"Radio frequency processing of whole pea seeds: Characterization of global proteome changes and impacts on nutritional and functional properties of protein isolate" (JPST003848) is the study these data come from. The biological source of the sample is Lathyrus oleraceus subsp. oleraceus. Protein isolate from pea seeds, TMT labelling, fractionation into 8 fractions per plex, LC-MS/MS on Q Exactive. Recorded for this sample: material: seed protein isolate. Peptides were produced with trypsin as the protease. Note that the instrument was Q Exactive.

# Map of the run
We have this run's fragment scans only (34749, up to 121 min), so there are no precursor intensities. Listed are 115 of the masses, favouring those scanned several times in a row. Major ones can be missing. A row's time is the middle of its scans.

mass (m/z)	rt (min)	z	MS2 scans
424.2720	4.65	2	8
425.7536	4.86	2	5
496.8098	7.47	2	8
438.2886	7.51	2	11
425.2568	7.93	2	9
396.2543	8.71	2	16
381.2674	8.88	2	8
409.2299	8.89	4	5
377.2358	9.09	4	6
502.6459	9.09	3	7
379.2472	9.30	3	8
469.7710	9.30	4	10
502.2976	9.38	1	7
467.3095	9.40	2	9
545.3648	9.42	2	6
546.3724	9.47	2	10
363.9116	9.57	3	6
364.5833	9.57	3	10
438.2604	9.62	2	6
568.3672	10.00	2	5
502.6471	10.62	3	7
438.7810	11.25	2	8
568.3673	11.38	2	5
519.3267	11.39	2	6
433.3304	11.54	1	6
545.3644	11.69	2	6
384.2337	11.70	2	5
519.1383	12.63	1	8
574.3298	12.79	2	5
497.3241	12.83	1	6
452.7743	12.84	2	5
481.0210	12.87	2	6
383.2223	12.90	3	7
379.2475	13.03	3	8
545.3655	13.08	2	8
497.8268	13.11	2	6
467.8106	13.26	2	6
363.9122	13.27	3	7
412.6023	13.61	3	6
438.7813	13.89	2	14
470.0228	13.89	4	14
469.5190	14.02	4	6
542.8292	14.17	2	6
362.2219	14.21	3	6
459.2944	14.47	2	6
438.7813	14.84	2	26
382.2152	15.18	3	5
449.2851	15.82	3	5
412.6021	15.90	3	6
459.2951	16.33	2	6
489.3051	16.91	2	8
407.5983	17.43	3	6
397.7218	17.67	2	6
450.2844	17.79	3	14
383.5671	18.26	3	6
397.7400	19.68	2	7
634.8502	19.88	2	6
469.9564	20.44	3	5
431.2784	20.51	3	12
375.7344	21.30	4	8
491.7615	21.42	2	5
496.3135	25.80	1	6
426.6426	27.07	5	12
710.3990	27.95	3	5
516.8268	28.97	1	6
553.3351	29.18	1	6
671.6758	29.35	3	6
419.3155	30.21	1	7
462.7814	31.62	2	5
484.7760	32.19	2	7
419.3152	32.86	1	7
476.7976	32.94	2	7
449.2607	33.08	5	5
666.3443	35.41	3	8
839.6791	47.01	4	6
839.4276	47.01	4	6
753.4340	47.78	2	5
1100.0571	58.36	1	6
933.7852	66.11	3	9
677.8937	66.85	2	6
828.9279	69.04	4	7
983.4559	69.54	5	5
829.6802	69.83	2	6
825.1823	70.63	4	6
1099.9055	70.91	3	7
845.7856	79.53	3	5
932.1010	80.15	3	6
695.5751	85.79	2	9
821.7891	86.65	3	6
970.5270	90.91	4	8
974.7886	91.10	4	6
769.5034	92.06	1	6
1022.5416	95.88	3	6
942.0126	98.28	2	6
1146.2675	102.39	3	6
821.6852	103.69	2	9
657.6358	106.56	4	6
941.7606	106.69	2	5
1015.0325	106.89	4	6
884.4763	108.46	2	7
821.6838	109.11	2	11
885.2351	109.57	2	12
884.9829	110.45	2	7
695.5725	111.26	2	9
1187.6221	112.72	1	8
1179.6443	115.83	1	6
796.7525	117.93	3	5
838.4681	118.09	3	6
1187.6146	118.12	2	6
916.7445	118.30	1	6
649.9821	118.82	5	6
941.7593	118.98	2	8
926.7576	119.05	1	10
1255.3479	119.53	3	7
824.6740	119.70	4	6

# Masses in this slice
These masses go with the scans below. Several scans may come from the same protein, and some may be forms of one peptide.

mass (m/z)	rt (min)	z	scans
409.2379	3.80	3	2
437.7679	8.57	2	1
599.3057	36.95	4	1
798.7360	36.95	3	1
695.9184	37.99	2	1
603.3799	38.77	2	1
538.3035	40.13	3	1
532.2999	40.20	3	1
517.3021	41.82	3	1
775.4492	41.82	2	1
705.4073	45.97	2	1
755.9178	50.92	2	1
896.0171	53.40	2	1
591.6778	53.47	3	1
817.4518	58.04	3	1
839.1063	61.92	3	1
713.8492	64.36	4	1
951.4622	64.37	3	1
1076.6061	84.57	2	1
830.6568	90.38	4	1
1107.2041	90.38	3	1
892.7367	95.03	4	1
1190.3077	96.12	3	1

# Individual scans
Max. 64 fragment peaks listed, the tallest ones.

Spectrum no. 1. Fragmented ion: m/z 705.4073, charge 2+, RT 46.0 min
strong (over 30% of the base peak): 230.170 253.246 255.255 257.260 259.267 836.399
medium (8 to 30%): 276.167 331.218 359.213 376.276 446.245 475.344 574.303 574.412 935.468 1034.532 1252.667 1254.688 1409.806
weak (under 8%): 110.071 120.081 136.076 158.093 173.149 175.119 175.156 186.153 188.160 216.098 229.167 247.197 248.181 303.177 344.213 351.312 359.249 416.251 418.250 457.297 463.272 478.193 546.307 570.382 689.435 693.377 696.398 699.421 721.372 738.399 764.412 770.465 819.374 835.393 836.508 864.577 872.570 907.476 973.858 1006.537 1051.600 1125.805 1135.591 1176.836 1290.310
Best match: (+229.16)-ESQFDVVK(+229.16) (firm)
Peak identities:
  836.40 b5
  230.17 whole tag
  376.28 y1
  1409.81 prec
  574.41 y3
  359.21 b1
  935.47 b6
  475.34 y2
  574.30 b3
  331.22 a1
  446.25 b2
  1034.53 b7
  546.31 a3
  721.37 b4
  689.44 y4
  1051.60 y7
  836.51 y5
  693.38 a4
  907.48 a6
  418.25 a2
  120.08 Imm-F
  478.19 internal SQFD
  1006.54 a7
  359.25 y1-NH3
  696.40 prec-H2O^2+
  819.37 b5-NH3

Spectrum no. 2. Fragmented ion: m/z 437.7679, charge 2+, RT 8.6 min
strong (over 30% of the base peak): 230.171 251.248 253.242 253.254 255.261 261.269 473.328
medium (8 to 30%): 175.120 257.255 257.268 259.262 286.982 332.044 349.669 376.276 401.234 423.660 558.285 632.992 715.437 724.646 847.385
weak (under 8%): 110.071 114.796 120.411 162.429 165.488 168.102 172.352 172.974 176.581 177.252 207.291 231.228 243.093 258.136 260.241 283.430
Best match: unassigned

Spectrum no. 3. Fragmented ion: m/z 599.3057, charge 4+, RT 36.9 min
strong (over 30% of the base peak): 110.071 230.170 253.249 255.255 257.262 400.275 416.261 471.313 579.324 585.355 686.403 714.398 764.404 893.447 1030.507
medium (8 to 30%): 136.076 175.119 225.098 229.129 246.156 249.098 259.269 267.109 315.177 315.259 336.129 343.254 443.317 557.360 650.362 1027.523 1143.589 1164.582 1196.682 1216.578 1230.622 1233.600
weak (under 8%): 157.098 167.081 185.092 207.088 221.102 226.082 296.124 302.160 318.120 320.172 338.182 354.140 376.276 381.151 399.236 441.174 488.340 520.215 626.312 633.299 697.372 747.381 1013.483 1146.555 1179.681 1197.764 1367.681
Best match: (+229.16)-IGANEPSEHSIHENAYGLAR (firm)
Peak identities:
  585.36 b4
  110.07 Imm-H
  471.31 b3
  400.28 b2
  230.17 whole tag
  714.40 b5
  1030.51 y9
  416.26 y4
  893.45 y8
  579.32 y5
  764.40 y7
  686.40 a5
  175.12 y1
  557.36 a4
  343.25 b1
  443.32 a3
  1233.60 b10-H2O
  650.36 y6
  315.26 a1
  1230.62 y11
  267.11 internal EH
  136.08 Imm-Y
  225.10 internal HS
  1027.52 b8
  336.13 internal SEH-H2O
  249.10 internal EH-H2O
  1143.59 y10
  229.13 y2-NH3
  1164.58 b9
  246.16 y2
  207.09 internal HS-H2O
  354.14 internal SEH
  626.31 b10^2+
  381.15 internal HEN
  1013.48 y9-NH3
  157.10 internal PS-CO
  697.37 b5-NH3
  338.18 internal HSI
  1367.68 y12
  441.17 internal SEHS
  747.38 y7-NH3
  185.09 internal PS
  399.24 y4-NH3
  167.08 internal PS-H2O
  320.17 internal HSI-H2O

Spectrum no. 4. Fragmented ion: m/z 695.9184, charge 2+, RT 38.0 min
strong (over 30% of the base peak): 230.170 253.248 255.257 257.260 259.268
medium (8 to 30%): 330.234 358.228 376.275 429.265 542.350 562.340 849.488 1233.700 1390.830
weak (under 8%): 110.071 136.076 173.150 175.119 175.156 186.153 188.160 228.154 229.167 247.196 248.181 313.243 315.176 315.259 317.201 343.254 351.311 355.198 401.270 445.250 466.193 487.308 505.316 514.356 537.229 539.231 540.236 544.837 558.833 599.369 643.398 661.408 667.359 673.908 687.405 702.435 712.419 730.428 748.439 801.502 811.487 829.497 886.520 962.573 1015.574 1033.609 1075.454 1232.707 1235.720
Best match: (+229.16)-QAITSVGEK(+229.16) (firm)
Peak identities:
  230.17 whole tag
  358.23 b1
  429.27 b2
  1390.83 prec
  562.34 y3
  376.28 y1
  542.35 b3
  849.49 y6
  330.23 a1
  730.43 b5
  748.44 y5
  643.40 b4
  1033.61 y8
  661.41 y4
  401.27 a2
  505.32 y2
  962.57 y7
  514.36 a3
  712.42 b5-H2O
  811.49 b6-H2O
  487.31 y2-H2O
  829.50 b6
  702.44 a5
  886.52 b7
  687.41 prec-NH3^2+
  801.50 a6

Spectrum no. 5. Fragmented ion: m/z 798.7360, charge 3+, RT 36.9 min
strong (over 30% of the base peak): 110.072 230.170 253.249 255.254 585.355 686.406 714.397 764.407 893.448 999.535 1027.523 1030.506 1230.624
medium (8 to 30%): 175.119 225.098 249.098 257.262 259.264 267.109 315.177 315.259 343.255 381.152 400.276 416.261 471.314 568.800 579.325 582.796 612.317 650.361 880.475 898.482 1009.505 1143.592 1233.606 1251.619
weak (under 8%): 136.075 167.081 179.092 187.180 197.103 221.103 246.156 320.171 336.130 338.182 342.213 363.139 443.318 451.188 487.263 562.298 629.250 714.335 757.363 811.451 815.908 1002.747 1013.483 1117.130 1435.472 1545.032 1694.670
Same neutral mass as scan 3, at another charge and at about the same time. Recurring here: that scan's y4, y5, y6, y7, y8, y9, y10 and y11.
Best match: (+229.16)-IGANEPSEHSIHENAYGLAR (firm)
Peak identities:
  110.07 Imm-H
  714.40 b5
  1030.51 y9
  1027.52 b8
  230.17 whole tag
  893.45 y8
  999.54 a8
  686.41 a5
  585.36 b4
  1230.62 y11
  764.41 y7
  1233.61 b10-H2O
  175.12 y1
  1143.59 y10
  1251.62 b10
  343.26 b1
  898.48 b7
  471.31 b3
  400.28 b2
  267.11 internal EH
  225.10 internal HS
  650.36 y6
  880.48 b7-H2O
  416.26 y4
  579.33 y5
  315.26 a1
  249.10 internal EH-H2O
  381.15 internal HEN
  582.80 b9^2+
  363.14 internal HEN-H2O
  1013.48 y9-NH3
  811.45 b6
  338.18 internal HSI
  562.30 y5-NH3
  815.91 b13^2+
  136.08 Imm-Y
  342.21 y3-NH3
  320.17 internal HSI-H2O
  443.32 a3
  197.10 internal HS-CO
  246.16 y2

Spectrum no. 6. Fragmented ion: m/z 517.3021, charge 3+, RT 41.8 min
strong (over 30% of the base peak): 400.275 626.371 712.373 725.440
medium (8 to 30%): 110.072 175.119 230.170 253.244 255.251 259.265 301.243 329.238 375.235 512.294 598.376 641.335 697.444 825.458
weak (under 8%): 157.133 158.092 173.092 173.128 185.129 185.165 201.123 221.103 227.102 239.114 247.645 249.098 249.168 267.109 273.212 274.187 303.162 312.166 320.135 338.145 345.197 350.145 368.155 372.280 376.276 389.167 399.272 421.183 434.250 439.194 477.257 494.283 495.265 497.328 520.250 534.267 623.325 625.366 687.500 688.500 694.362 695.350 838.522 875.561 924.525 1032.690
Best match: (+229.16)-VAPEVIAEHTVR (firm)
Peak identities:
  626.37 b4
  400.28 b2
  712.37 y6
  725.44 b5
  329.24 b1
  512.29 y4
  598.38 a4
  230.17 whole tag
  110.07 Imm-H
  175.12 y1
  697.44 a5
  825.46 y7
  301.24 a1
  641.34 y5
  375.24 y3
  239.11 internal HT
  372.28 a2
  267.11 internal EH
  274.19 y2
  495.27 y4-NH3
  338.15 internal AEH
  227.10 internal PE
  221.10 internal HT-H2O
  439.19 internal AEHT
  249.10 internal EH-H2O
  173.13 internal TV-CO
  497.33 b3
  247.65 y4-H2O^2+
  350.15 internal EHT-H2O
  320.14 internal AEH-H2O
  158.09 y1-NH3
  623.33 y5-H2O
  201.12 internal TV
  924.53 y8
  694.36 y6-H2O
  368.16 internal EHT
  312.17 y5-H2O^2+
  838.52 b6
  494.28 y4-H2O
  695.35 y6-NH3
  157.13 internal IA-CO
  185.13 internal IA

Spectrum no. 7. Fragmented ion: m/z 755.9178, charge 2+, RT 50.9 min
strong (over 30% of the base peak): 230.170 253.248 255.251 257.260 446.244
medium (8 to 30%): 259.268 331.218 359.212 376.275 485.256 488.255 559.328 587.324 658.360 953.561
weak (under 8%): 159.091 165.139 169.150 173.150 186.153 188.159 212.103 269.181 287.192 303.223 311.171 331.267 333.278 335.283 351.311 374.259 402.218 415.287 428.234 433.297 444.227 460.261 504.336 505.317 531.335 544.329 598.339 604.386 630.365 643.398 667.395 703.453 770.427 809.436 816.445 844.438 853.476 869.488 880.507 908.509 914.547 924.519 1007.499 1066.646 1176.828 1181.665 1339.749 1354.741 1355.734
Best match: (+229.16)-EEVAWYAGK(+229.16) (firm)
Peak identities:
  230.17 whole tag
  488.26 b2
  658.36 b4
  559.33 a3
  376.28 y1
  587.32 b3
  331.22 a1
  359.21 b1
  433.30 y2
  667.40 y4
  844.44 b5
  504.34 y3
  460.26 a2
  415.29 y2-H2O
  853.48 y5
  630.37 a4
  159.09 Imm-W
  924.52 y6
  816.45 a5
  1007.50 b6

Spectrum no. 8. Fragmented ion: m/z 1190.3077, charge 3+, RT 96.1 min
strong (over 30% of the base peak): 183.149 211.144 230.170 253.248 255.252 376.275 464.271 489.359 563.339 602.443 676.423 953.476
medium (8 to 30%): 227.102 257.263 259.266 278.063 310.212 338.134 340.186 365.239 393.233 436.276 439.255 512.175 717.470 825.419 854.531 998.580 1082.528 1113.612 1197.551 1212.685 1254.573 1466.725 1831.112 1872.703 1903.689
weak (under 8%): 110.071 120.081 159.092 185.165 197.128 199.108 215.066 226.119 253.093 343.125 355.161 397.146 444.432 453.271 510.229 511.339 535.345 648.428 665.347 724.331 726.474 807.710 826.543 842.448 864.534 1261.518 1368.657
Best match: [+229.1629]-YAVIC[+45.9877]QEN[+0.9840]GLVPIVEPEILVDGSHDILK[+229.1629] (good)
Peak identities:
  676.42 b4
  563.34 b3
  464.27 b2
  376.28 y1
  230.17 whole tag
  489.36 y2
  211.14 internal PI
  602.44 y3
  183.15 internal PI-CO
  953.48 b6
  1254.57 b9
  227.10 internal EP
  340.19 internal PEI
  393.23 b1
  1082.53 b7
  998.58 y7
  310.21 internal LVP
  825.42 b5
  717.47 y4
  854.53 y5
  1197.55 b8
  439.26 internal PIVE
  1113.61 y8
  1466.73 b11
  436.28 a2
  1212.69 y9
  365.24 a1
  278.06 internal C[+45.9877]Q
  535.35 a3
  397.15 internal DGSH
  110.07 Imm-H
  648.43 a4
  253.09 internal HD
  453.27 internal PEIL
  665.35 internal PIVEPE
  199.11 internal EP-CO
  197.13 internal VP

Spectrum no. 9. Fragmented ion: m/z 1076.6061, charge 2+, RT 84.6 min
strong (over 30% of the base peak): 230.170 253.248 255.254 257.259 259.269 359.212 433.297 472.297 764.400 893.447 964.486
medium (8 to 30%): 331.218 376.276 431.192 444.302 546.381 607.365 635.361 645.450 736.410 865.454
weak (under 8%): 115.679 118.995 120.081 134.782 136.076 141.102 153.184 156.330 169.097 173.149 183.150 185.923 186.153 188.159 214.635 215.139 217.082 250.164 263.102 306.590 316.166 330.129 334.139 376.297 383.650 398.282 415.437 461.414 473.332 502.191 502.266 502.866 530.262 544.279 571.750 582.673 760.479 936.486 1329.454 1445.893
Best match: (+229.16)-ELYEEALPAFDVLGK(+229.16) (firm)
Peak identities:
  230.17 whole tag
  893.45 b5
  964.49 b6
  359.21 b1
  472.30 b2
  764.40 b4
  433.30 y2
  635.36 b3
  546.38 y3
  431.19 internal PAFD
  376.28 y1
  645.45 y4
  865.45 a5
  331.22 a1
  736.41 a4
  607.37 a3
  444.30 a2
  936.49 a6
  530.26 internal PAFDV
  169.10 internal PA
  760.48 y5
  316.17 internal PAF
  120.08 Imm-F
  263.10 internal FD
  334.14 internal AFD
  330.13 internal EEA
  136.08 Imm-Y
  141.10 internal PA-CO

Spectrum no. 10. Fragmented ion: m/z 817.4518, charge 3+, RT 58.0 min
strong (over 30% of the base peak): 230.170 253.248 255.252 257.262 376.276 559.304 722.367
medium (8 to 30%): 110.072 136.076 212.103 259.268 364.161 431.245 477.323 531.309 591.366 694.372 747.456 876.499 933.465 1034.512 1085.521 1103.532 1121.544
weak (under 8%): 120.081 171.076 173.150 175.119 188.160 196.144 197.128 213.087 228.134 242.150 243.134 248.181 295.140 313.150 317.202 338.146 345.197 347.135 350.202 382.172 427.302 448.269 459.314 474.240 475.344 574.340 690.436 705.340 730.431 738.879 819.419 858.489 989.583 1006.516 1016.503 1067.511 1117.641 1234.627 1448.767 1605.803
Best match: (+229.16)-SNQYPNTSLVQIEGVNTK(+229.16) (firm)
Peak identities:
  722.37 b4
  559.30 b3
  230.17 whole tag
  376.28 y1
  747.46 y5
  591.37 y3
  694.37 a4
  1103.53 b8-H2O
  876.50 y6
  136.08 Imm-Y
  477.32 y2
  1121.54 b8
  1034.51 b7
  212.10 internal PN
  933.47 b6
  431.25 b2
  531.31 a3
  313.15 internal PNT
  1016.50 b7-H2O
  1234.63 b9
  690.44 y4
  295.14 internal PNT-H2O
  858.49 y6-H2O
  228.13 internal VQ
  730.43 y5-NH3
  705.34 b4-NH3
  819.42 b5
  989.58 y7
  1117.64 y8
  574.34 y3-NH3
  459.31 y2-H2O
  242.15 internal QI
  317.20 b1
  243.13 internal IE
  1006.52 a7

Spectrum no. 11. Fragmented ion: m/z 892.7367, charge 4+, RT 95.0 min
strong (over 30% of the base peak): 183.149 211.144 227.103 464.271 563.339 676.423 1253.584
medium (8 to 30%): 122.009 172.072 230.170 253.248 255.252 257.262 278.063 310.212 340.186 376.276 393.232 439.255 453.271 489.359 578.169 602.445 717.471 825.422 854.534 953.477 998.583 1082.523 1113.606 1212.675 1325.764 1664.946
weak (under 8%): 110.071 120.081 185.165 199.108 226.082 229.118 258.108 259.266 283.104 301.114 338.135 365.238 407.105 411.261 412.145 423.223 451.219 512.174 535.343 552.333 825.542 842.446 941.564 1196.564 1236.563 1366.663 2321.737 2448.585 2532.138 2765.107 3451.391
Compared with scan 8, this peptide measures about 0.98 Da lighter. The peaks in common include scan 8's y1, y2, y3, y4, y5, y7, y8 and y9. Moved by the same mass: that scan's b8 to 1196.56, b9 to 1253.58.
Best match: [+229.1629]-YAVIC[+45.9877]QENGLVPIVEPEILVDGSHDILK[+229.1629] (good)
Peak identities:
  1253.58 b9
  676.42 b4
  563.34 b3
  183.15 internal PI-CO
  211.14 internal PI
  464.27 b2
  227.10 internal EP
  489.36 y2
  340.19 internal PEI
  998.58 y7
  1113.61 y8
  825.42 b5
  953.48 b6
  602.45 y3
  1664.95 y13
  230.17 whole tag
  376.28 y1
  310.21 internal LVP
  439.26 internal PIVE
  1212.68 y9
  717.47 y4
  1082.52 b7
  854.53 y5
  393.23 b1
  278.06 internal C[+45.9877]Q
  453.27 internal PEIL
  1325.76 y10
  172.07 internal NG
  1236.56 b9-NH3
  301.11 internal ENG
  199.11 internal EP-CO
  110.07 Imm-H
  1196.56 b8
  283.10 internal ENG-H2O
  941.56 y6
  229.12 internal VE
  407.11 internal C[+45.9877]QE
  535.34 a3
  365.24 a1
  1366.66 b10
  258.11 internal QE

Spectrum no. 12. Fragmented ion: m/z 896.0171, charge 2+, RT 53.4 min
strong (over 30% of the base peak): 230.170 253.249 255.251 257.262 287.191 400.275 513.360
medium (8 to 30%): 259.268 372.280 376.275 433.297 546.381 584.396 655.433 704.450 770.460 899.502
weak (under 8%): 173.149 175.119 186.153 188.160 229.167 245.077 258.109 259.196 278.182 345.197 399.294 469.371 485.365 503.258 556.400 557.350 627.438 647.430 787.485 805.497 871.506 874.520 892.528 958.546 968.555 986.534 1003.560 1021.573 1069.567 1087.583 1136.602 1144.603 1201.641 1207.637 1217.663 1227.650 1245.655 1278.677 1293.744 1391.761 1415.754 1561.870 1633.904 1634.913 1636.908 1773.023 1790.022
Best match: (+229.16)-GILAADESTGTIGK(+229.16) (firm)
Peak identities:
  230.17 whole tag
  400.28 b2
  287.19 b1
  513.36 b3
  372.28 a2
  770.46 b6
  433.30 y2
  584.40 b4
  376.28 y1
  546.38 y3
  899.50 b7
  655.43 b5
  704.45 y5
  485.37 a3
  1021.57 y8
  892.53 y7
  1207.64 y10
  805.50 y6
  259.20 a1
  986.53 b8
  1245.66 b11
  647.43 y4
  1136.60 y9
  1391.76 y12
  1278.68 y11
  556.40 a4
  1227.65 b11-H2O
  871.51 a7
  958.55 a8
  1003.56 y8-H2O
  1144.60 b10
  1087.58 b9
  1217.66 a11
  245.08 internal DE
  1069.57 b9-H2O
  258.11 internal AAD
  627.44 a5
  1415.75 b13
  787.49 y6-H2O
  874.52 y7-H2O

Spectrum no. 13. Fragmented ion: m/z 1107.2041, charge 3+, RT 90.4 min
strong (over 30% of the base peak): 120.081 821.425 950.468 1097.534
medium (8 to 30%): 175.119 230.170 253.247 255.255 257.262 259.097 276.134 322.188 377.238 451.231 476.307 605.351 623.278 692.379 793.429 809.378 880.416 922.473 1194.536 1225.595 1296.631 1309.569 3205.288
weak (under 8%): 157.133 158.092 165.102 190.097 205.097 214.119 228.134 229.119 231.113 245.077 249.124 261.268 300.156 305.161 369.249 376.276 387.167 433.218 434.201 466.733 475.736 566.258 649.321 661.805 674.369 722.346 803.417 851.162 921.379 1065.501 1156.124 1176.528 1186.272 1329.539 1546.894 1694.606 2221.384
Best match: (+229.16)-FVESEEFQALNVGFALDEGQASVGDEFR (firm)
Peak identities:
  950.47 b6
  120.08 Imm-F
  821.43 b5
  1097.53 b7
  605.35 b3
  451.23 y3
  322.19 y2
  276.13 internal FQ
  1225.60 b8
  175.12 y1
  377.24 b1
  230.17 whole tag
  692.38 b4
  1296.63 b9
  623.28 y5
  476.31 b2
  1309.57 y12
  809.38 y7
  922.47 a6
  1194.54 y11
  880.42 y8
  793.43 a5
  1065.50 y10
  722.35 y6
  1176.53 y11-H2O
  228.13 internal LN
  214.12 internal NV
  158.09 y1-NH3
  305.16 y2-NH3
  433.22 y3-H2O
  803.42 b5-H2O
  566.26 y4
  245.08 internal DE
  300.16 internal ALD
  674.37 b4-H2O
  434.20 y3-NH3
  229.12 internal VE
  205.10 internal GF

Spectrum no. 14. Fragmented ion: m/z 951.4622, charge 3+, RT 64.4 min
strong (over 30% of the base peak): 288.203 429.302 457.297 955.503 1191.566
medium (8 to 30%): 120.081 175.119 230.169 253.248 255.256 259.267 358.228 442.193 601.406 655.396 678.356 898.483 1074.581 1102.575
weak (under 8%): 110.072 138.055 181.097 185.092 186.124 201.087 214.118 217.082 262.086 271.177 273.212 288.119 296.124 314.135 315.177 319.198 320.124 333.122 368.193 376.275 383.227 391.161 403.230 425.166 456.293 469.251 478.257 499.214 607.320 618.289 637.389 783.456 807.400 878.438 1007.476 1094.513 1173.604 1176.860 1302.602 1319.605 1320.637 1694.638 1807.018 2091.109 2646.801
Best match: (+229.16)-AGVPTQDGFAM(+15.99)NVQPSEAEAGFDLR (firm)
Peak identities:
  457.30 b3
  288.20 y2
  1191.57 y11
  429.30 a3
  955.50 b8
  120.08 Imm-F
  358.23 b2
  230.17 whole tag
  898.48 b7
  175.12 y1
  678.36 y6
  655.40 b5
  442.19 internal PTQD
  1074.58 a9
  1102.58 b9
  1173.60 b10
  878.44 y8
  262.09 internal M(+15.99)N
  783.46 b6
  333.12 internal AM(+15.99)N
  607.32 y5
  1302.60 y12-NH3
  320.12 internal DGF
  186.12 internal NV-CO
  1094.51 y10
  214.12 internal NV
  271.18 y2-NH3
  314.14 internal PSE
  185.09 internal PS
  1320.64 b11
  288.12 internal SEA
  201.09 internal EA
  296.12 internal PSE-H2O
  217.08 internal SE
  403.23 y3
  1007.48 y9
  499.21 internal PTQDG
  637.39 b5-H2O
  391.16 internal DGFA
  807.40 y7
  273.21 a1

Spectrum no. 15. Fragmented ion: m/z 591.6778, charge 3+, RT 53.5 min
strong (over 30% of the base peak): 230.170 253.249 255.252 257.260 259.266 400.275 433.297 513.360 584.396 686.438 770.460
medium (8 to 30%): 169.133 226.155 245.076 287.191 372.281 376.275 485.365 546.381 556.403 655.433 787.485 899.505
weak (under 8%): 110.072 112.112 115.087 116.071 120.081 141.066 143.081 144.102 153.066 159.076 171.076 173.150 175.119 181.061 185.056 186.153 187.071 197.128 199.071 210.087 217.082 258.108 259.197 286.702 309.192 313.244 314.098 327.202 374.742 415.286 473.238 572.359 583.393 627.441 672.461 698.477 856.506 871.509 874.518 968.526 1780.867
Compared with scan 12, this peptide measures about 18.01 Da lighter. The peaks in common include scan 12's b3, b4, b5, b6, b7, y1, y2 and y3. Shifted by that mass: scan 12's y5 to 686.44, y6 to 787.49, y7 to 874.52.
Best match: (+229.16)-GILAADESTGT(-18.01)IGK(+229.16) (good)
Peak identities:
  433.30 y2
  770.46 b6
  584.40 b4
  513.36 b3
  230.17 whole tag
  400.28 b2
  686.44 y5
  655.43 b5
  372.28 a2
  287.19 b1
  376.28 y1
  899.51 b7
  485.37 a3
  546.38 y3
  787.49 y6
  169.13 internal T(-18.01)I-CO
  556.40 a4
  245.08 internal DE
  187.07 internal AD
  415.29 y2-H2O
  968.53 b8-H2O
  143.08 internal AA
  874.52 y7
  199.07 internal ES-H2O
  217.08 internal ES
  258.11 internal AAD
  871.51 a7
  159.08 internal TG
  115.09 internal AA-CO
  141.07 internal GT(-18.01)
  627.44 a5
  856.51 y7-H2O
  197.13 internal T(-18.01)I
  259.20 a1

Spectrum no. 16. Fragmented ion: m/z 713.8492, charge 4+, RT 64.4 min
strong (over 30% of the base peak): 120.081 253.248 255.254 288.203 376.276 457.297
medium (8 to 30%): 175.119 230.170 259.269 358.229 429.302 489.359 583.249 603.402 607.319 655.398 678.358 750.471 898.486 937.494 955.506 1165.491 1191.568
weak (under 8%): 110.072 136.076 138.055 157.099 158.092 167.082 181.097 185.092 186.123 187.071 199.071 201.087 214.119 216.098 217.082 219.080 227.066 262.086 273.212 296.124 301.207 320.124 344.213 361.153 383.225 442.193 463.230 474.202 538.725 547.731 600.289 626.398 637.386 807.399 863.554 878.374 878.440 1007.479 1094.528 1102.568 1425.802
The same neutral mass as scan 14, in a different charge state and at about the same time. The peaks in common include scan 14's y1, y2, y5, y6, y7, y8, y9 and y11.
Best match: (+229.16)-AGVPTQDGFAM(+15.99)NVQPSEAEAGFDLR (firm)
Peak identities:
  457.30 b3
  288.20 y2
  120.08 Imm-F
  429.30 a3
  358.23 b2
  230.17 whole tag
  1191.57 y11
  678.36 y6
  175.12 y1
  955.51 b8
  898.49 b7
  937.49 b8-H2O
  607.32 y5
  655.40 b5
  878.44 y8
  186.12 internal NV-CO
  320.12 internal DGF
  262.09 internal M(+15.99)N
  301.21 b1
  361.15 internal M(+15.99)NV
  201.09 internal EA
  637.39 b5-H2O
  807.40 y7
  185.09 internal PS
  1007.48 y9
  273.21 a1
  442.19 internal PTQD
  158.09 y1-NH3
  157.10 internal GV
  219.08 internal AM(+15.99)
  167.08 internal PS-H2O
  214.12 internal NV
  199.07 internal SE-H2O
  1102.57 b9
  217.08 internal SE

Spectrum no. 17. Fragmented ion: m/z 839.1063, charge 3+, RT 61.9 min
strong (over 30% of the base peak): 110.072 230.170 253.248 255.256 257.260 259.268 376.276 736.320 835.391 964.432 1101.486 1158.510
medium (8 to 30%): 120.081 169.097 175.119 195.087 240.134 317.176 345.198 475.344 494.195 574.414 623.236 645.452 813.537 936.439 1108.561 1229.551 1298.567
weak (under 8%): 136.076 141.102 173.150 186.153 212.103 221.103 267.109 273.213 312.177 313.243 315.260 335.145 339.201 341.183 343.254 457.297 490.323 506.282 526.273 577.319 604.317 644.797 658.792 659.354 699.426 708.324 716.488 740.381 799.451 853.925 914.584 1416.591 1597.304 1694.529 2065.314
Best match: [+229.1629]-C[+45.9877]DELVEHGASVGETPAAVVK[+229.1629] (good)
Peak identities:
  230.17 whole tag
  964.43 b6
  1158.51 b8
  110.07 Imm-H
  736.32 b4
  376.28 y1
  1101.49 b7
  835.39 b5
  623.24 b3
  475.34 y2
  813.54 y6
  1229.55 b9
  1298.57 b10-H2O
  494.20 b2
  574.41 y3
  195.09 internal HG
  240.13 internal PAA
  936.44 a6
  645.45 y4
  169.10 internal PA
  141.10 internal PA-CO
  716.49 y5
  658.79 b10^2+
  708.32 b11^2+
  341.18 internal TPAA
  914.58 y7
  339.20 internal PAAV
  267.11 internal EH

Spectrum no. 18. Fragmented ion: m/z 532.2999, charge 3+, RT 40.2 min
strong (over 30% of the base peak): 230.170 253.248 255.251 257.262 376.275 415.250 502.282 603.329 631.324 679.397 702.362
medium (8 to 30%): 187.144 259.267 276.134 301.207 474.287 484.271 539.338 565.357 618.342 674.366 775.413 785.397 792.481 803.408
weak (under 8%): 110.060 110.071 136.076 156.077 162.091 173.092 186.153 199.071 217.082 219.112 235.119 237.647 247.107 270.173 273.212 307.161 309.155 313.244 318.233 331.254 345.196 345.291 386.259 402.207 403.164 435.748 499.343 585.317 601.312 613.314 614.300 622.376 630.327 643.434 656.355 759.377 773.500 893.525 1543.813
Best match: (+229.16)-ANSEATLGT(-18.01)YK(+229.16) (good)
Peak identities:
  631.32 b4
  679.40 y4
  702.36 b5
  230.17 whole tag
  376.28 y1
  502.28 b3
  603.33 a4
  415.25 b2
  474.29 a3
  301.21 b1
  792.48 y5
  785.40 b6-H2O
  674.37 a5
  803.41 b6
  539.34 y2
  775.41 a6
  484.27 b3-H2O
  273.21 a1
  136.08 Imm-Y
  199.07 internal SE-H2O
  219.11 internal T(-18.01)Y-CO
  613.31 b4-H2O
  173.09 internal AT
  622.38 y3
  614.30 b4-NH3
  217.08 internal SE
  270.17 y2^2+
  247.11 internal T(-18.01)Y
  893.53 y6

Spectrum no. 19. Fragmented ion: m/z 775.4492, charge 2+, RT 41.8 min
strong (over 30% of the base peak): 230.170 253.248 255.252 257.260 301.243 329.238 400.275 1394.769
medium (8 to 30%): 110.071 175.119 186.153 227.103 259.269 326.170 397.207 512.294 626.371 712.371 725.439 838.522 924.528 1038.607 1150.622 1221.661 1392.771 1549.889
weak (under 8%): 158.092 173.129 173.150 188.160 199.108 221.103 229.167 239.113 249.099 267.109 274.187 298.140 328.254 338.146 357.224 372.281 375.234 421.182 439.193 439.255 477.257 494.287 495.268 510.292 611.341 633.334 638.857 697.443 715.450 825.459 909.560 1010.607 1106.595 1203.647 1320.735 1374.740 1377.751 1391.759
The same neutral mass as scan 6, in a different charge state and at about the same time. Recurring here: that scan's b6, y1, y2, y3, y4, y6, y7 and y8.
Best match: (+229.16)-VAPEVIAEHTVR (firm)
Peak identities:
  230.17 whole tag
  329.24 b1
  301.24 a1
  400.28 b2
  1150.62 y10
  725.44 b5
  512.29 y4
  1221.66 y11
  110.07 Imm-H
  175.12 y1
  1549.89 prec
  626.37 b4
  326.17 internal PEV
  1038.61 b8
  227.10 internal PE
  838.52 b6
  924.53 y8
  712.37 y6
  397.21 internal APEV
  495.27 y4-NH3
  239.11 internal HT
  372.28 a2
  909.56 b7
  825.46 y7
  510.29 internal PEVIA
  221.10 internal HT-H2O
  267.11 internal EH
  375.23 y3
  274.19 y2
  1203.65 y11-H2O
  298.14 internal APE
  158.09 y1-NH3
  439.26 internal PEVI
  338.15 internal AEH
  1010.61 a8
  199.11 internal PE-CO
  494.29 y4-H2O
  697.44 a5
  439.19 internal AEHT
  638.86 b10^2+
  249.10 internal EH-H2O
  357.22 y3-H2O

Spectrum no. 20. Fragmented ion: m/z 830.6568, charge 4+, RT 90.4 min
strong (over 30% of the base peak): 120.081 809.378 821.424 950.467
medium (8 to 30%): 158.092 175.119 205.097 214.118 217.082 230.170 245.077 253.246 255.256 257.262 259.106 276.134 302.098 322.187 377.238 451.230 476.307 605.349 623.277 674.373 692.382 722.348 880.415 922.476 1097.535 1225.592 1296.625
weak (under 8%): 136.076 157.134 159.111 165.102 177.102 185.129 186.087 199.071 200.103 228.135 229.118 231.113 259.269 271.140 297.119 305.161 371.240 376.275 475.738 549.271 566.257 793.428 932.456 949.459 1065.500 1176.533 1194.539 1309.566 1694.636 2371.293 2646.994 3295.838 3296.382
The same neutral mass as scan 13, at another charge and at about the same time. Recurring here: that scan's y4, y5, y6, y7, y8, y10, y11 and y12.
Best match: (+229.16)-FVESEEFQALNVGFALDEGQASVGDEFR (firm)
Peak identities:
  950.47 b6
  120.08 Imm-F
  821.42 b5
  809.38 y7
  880.42 y8
  1097.54 b7
  623.28 y5
  276.13 internal FQ
  451.23 y3
  605.35 b3
  322.19 y2
  1296.63 b9
  175.12 y1
  476.31 b2
  230.17 whole tag
  692.38 b4
  722.35 y6
  1225.59 b8
  377.24 b1
  922.48 a6
  214.12 internal NV
  217.08 internal ES
  302.10 internal DEG
  205.10 internal GF
  245.08 internal DE
  674.37 b4-H2O
  158.09 y1-NH3
  228.14 internal LN
  305.16 y2-NH3
  1194.54 y11
  186.09 internal GQ
  932.46 b6-H2O
  1309.57 y12
  157.13 internal AL-CO
  793.43 a5
  185.13 internal AL
  1065.50 y10
  177.10 internal GF-CO
  271.14 internal NVG
  566.26 y4
  1176.53 y11-H2O
  200.10 internal QA
  199.07 internal ES-H2O
  229.12 internal VE

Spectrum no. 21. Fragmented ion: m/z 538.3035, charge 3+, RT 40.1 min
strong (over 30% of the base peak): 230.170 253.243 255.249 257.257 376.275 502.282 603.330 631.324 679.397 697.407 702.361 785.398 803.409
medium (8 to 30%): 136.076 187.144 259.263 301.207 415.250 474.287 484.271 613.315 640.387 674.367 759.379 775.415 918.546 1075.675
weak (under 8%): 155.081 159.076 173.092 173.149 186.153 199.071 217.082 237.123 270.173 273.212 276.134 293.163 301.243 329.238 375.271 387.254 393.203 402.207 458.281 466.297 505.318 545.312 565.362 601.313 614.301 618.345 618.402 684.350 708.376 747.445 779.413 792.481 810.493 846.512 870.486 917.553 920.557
Against scan 18, this peptide measures about 18.01 Da heavier. Recurring here: that scan's b1, b2, b3, b4, b5, b6, y1 and y2^2+. Moved by the same mass: that scan's y3 to 640.39, y4 to 697.41, y5 to 810.49.
Best match: (+229.16)-ANSEATLGTYK(+229.16) (firm)
Peak identities:
  631.32 b4
  376.28 y1
  702.36 b5
  230.17 whole tag
  679.40 y4-H2O
  502.28 b3
  785.40 b6-H2O
  697.41 y4
  603.33 a4
  803.41 b6
  415.25 b2
  674.37 a5
  613.32 b4-H2O
  301.21 b1
  474.29 a3
  136.08 Imm-Y
  775.42 a6
  640.39 y3
  484.27 b3-H2O
  792.48 y5-H2O
  273.21 a1
  810.49 y5
  155.08 internal AT-H2O
  387.25 a2
  173.09 internal AT
  199.07 internal SE-H2O
  159.08 internal GT
  684.35 b5-H2O
  270.17 y2^2+
  614.30 b4-NH3
  217.08 internal SE

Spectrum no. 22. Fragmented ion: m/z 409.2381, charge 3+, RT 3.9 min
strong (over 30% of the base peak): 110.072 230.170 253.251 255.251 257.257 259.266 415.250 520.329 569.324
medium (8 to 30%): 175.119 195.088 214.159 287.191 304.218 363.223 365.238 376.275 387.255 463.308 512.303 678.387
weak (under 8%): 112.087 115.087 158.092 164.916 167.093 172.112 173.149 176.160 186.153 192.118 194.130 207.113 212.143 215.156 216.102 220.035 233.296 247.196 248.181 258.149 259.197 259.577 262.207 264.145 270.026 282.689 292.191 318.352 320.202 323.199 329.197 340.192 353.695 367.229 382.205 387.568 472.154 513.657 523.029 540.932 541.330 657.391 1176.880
Best match: (+229.16)-GQPGHGSK(+229.16) (good)
Peak identities:
  415.25 b2
  110.07 Imm-H
  520.33 y3
  569.32 b4
  230.17 whole tag
  387.26 a2
  287.19 b1
  463.31 y2
  376.28 y1
  512.30 b3
  195.09 internal GH
  541.33 a4
  329.20 y4^2+
  259.20 a1
  657.39 y4
  353.70 b5^2+
  382.21 b6^2+
  167.09 internal GH-CO

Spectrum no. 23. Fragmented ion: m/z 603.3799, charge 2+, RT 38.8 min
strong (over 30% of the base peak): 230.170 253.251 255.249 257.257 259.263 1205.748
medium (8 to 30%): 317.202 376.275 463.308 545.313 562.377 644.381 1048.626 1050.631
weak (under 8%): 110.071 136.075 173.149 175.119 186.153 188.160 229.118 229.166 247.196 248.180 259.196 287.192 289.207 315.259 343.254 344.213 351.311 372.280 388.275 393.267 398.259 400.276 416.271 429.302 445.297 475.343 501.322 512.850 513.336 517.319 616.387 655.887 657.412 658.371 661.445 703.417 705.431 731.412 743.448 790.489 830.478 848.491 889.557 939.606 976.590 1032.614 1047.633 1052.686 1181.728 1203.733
Best match: (+229.16)-SVEVVSK(+229.16) (firm)
Peak identities:
  230.17 whole tag
  1205.75 prec
  545.31 b3
  376.28 y1
  644.38 b4
  463.31 y2
  317.20 b1
  562.38 y3
  743.45 b5
  416.27 b2
  517.32 a3
  790.49 y5
  388.28 a2
  661.45 y4
  830.48 b6
  289.21 a1
  616.39 a4
  889.56 y6
  398.26 b2-H2O
  445.30 y2-H2O

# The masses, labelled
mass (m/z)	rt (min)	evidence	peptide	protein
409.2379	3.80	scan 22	(+229.16)-GQPGHGSK(+229.16)	N-acyl-aliphatic-L-amino acid amidohydrolase (A0A9D4YAH0)
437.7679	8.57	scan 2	not assigned	-
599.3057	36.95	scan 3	(+229.16)-IGANEPSEHSIHENAYGLAR	Fructose-bisphosphate aldolase, cytoplasmic isozyme 2 (P46257)
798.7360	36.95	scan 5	(+229.16)-IGANEPSEHSIHENAYGLAR	Fructose-bisphosphate aldolase, cytoplasmic isozyme 2 (P46257)
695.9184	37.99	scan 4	(+229.16)-QAITSVGEK(+229.16)	N-acyl-aliphatic-L-amino acid amidohydrolase (A0A9D4YAH0)
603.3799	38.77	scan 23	(+229.16)-SVEVVSK(+229.16)	N-acyl-aliphatic-L-amino acid amidohydrolase (A0A9D4YAH0)
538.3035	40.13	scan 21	(+229.16)-ANSEATLGTYK(+229.16)	Fructose-bisphosphate aldolase, cytoplasmic isozyme 2 (P46257)
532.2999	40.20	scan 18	(+229.16)-ANSEATLGT(-18.01)YK(+229.16)	Fructose-bisphosphate aldolase, cytoplasmic isozyme 2 (P46257)
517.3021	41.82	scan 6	(+229.16)-VAPEVIAEHTVR	Fructose-bisphosphate aldolase, cytoplasmic isozyme 2 (P46257)
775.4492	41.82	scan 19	(+229.16)-VAPEVIAEHTVR	Fructose-bisphosphate aldolase, cytoplasmic isozyme 2 (P46257)
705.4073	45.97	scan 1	(+229.16)-ESQFDVVK(+229.16)	N-acyl-aliphatic-L-amino acid amidohydrolase (A0A9D4YAH0)
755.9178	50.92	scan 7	(+229.16)-EEVAWYAGK(+229.16)	60S ribosomal protein L35a-1 (A0A9D5AX33)
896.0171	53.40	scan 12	(+229.16)-GILAADESTGTIGK(+229.16)	Fructose-bisphosphate aldolase, cytoplasmic isozyme 2 (P46257)
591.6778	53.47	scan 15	(+229.16)-GILAADESTGT(-18.01)IGK(+229.16)	Fructose-bisphosphate aldolase, cytoplasmic isozyme 2 (P46257)
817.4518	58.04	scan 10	(+229.16)-SNQYPNTSLVQIEGVNTK(+229.16)	60S ribosomal protein L35a-1 (A0A9D5AX33)
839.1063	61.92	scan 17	[+229.1629]-C[+45.9877]DELVEHGASVGETPAAVVK[+229.1629]	Oxidoreductase glyr1 (A0A9D5AX55)
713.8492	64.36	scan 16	(+229.16)-AGVPTQDGFAM(+15.99)NVQPSEAEAGFDLR	N-acyl-aliphatic-L-amino acid amidohydrolase (A0A9D4YAH0)
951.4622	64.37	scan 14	(+229.16)-AGVPTQDGFAM(+15.99)NVQPSEAEAGFDLR	N-acyl-aliphatic-L-amino acid amidohydrolase (A0A9D4YAH0)
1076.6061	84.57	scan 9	(+229.16)-ELYEEALPAFDVLGK(+229.16)	Oxidoreductase glyr1 (A0A9D5AX55)
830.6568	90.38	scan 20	(+229.16)-FVESEEFQALNVGFALDEGQASVGDEFR	N-acyl-aliphatic-L-amino acid amidohydrolase (A0A9D4YAH0)
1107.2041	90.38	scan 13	(+229.16)-FVESEEFQALNVGFALDEGQASVGDEFR	N-acyl-aliphatic-L-amino acid amidohydrolase (A0A9D4YAH0)
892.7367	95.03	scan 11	[+229.1629]-YAVIC[+45.9877]QENGLVPIVEPEILVDGSHDILK[+229.1629]	Fructose-bisphosphate aldolase, cytoplasmic isozyme 2 (P46257)
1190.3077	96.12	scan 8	[+229.1629]-YAVIC[+45.9877]QEN[+0.9840]GLVPIVEPEILVDGSHDILK[+229.1629]	Fructose-bisphosphate aldolase, cytoplasmic isozyme 2 (P46257)

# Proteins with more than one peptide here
- Scans 1, 4, 13, 14, 16, 20, 22 and 23: 6 peptides of N-acyl-aliphatic-L-amino acid amidohydrolase (KIW84_022447, A0A9D4YAH0). These scans cover residues 202-229, 246-253, 266-272, 275-282, 301-325 and 384-392 of its 462 residues.
- Scans 3, 5, 6, 8, 11, 12, 15, 18, 19 and 21: 5 peptides of Fructose-bisphosphate aldolase, cytoplasmic isozyme 2 (P46257). These scans cover residues 25-38, 150-197, 239-250 and 329-339 of its 359 residues.
- Scans 7 and 10: 2 peptides of 60S ribosomal protein L35a-1 (KIW84_031135, A0A9D5AX33). These scans cover residues 70-96 of its 156 residues.
- Scans 9 and 17: 2 peptides of Oxidoreductase glyr1 (KIW84_045388, A0A9D5AX55). These scans cover residues 36-55 and 140-154 of its 284 residues.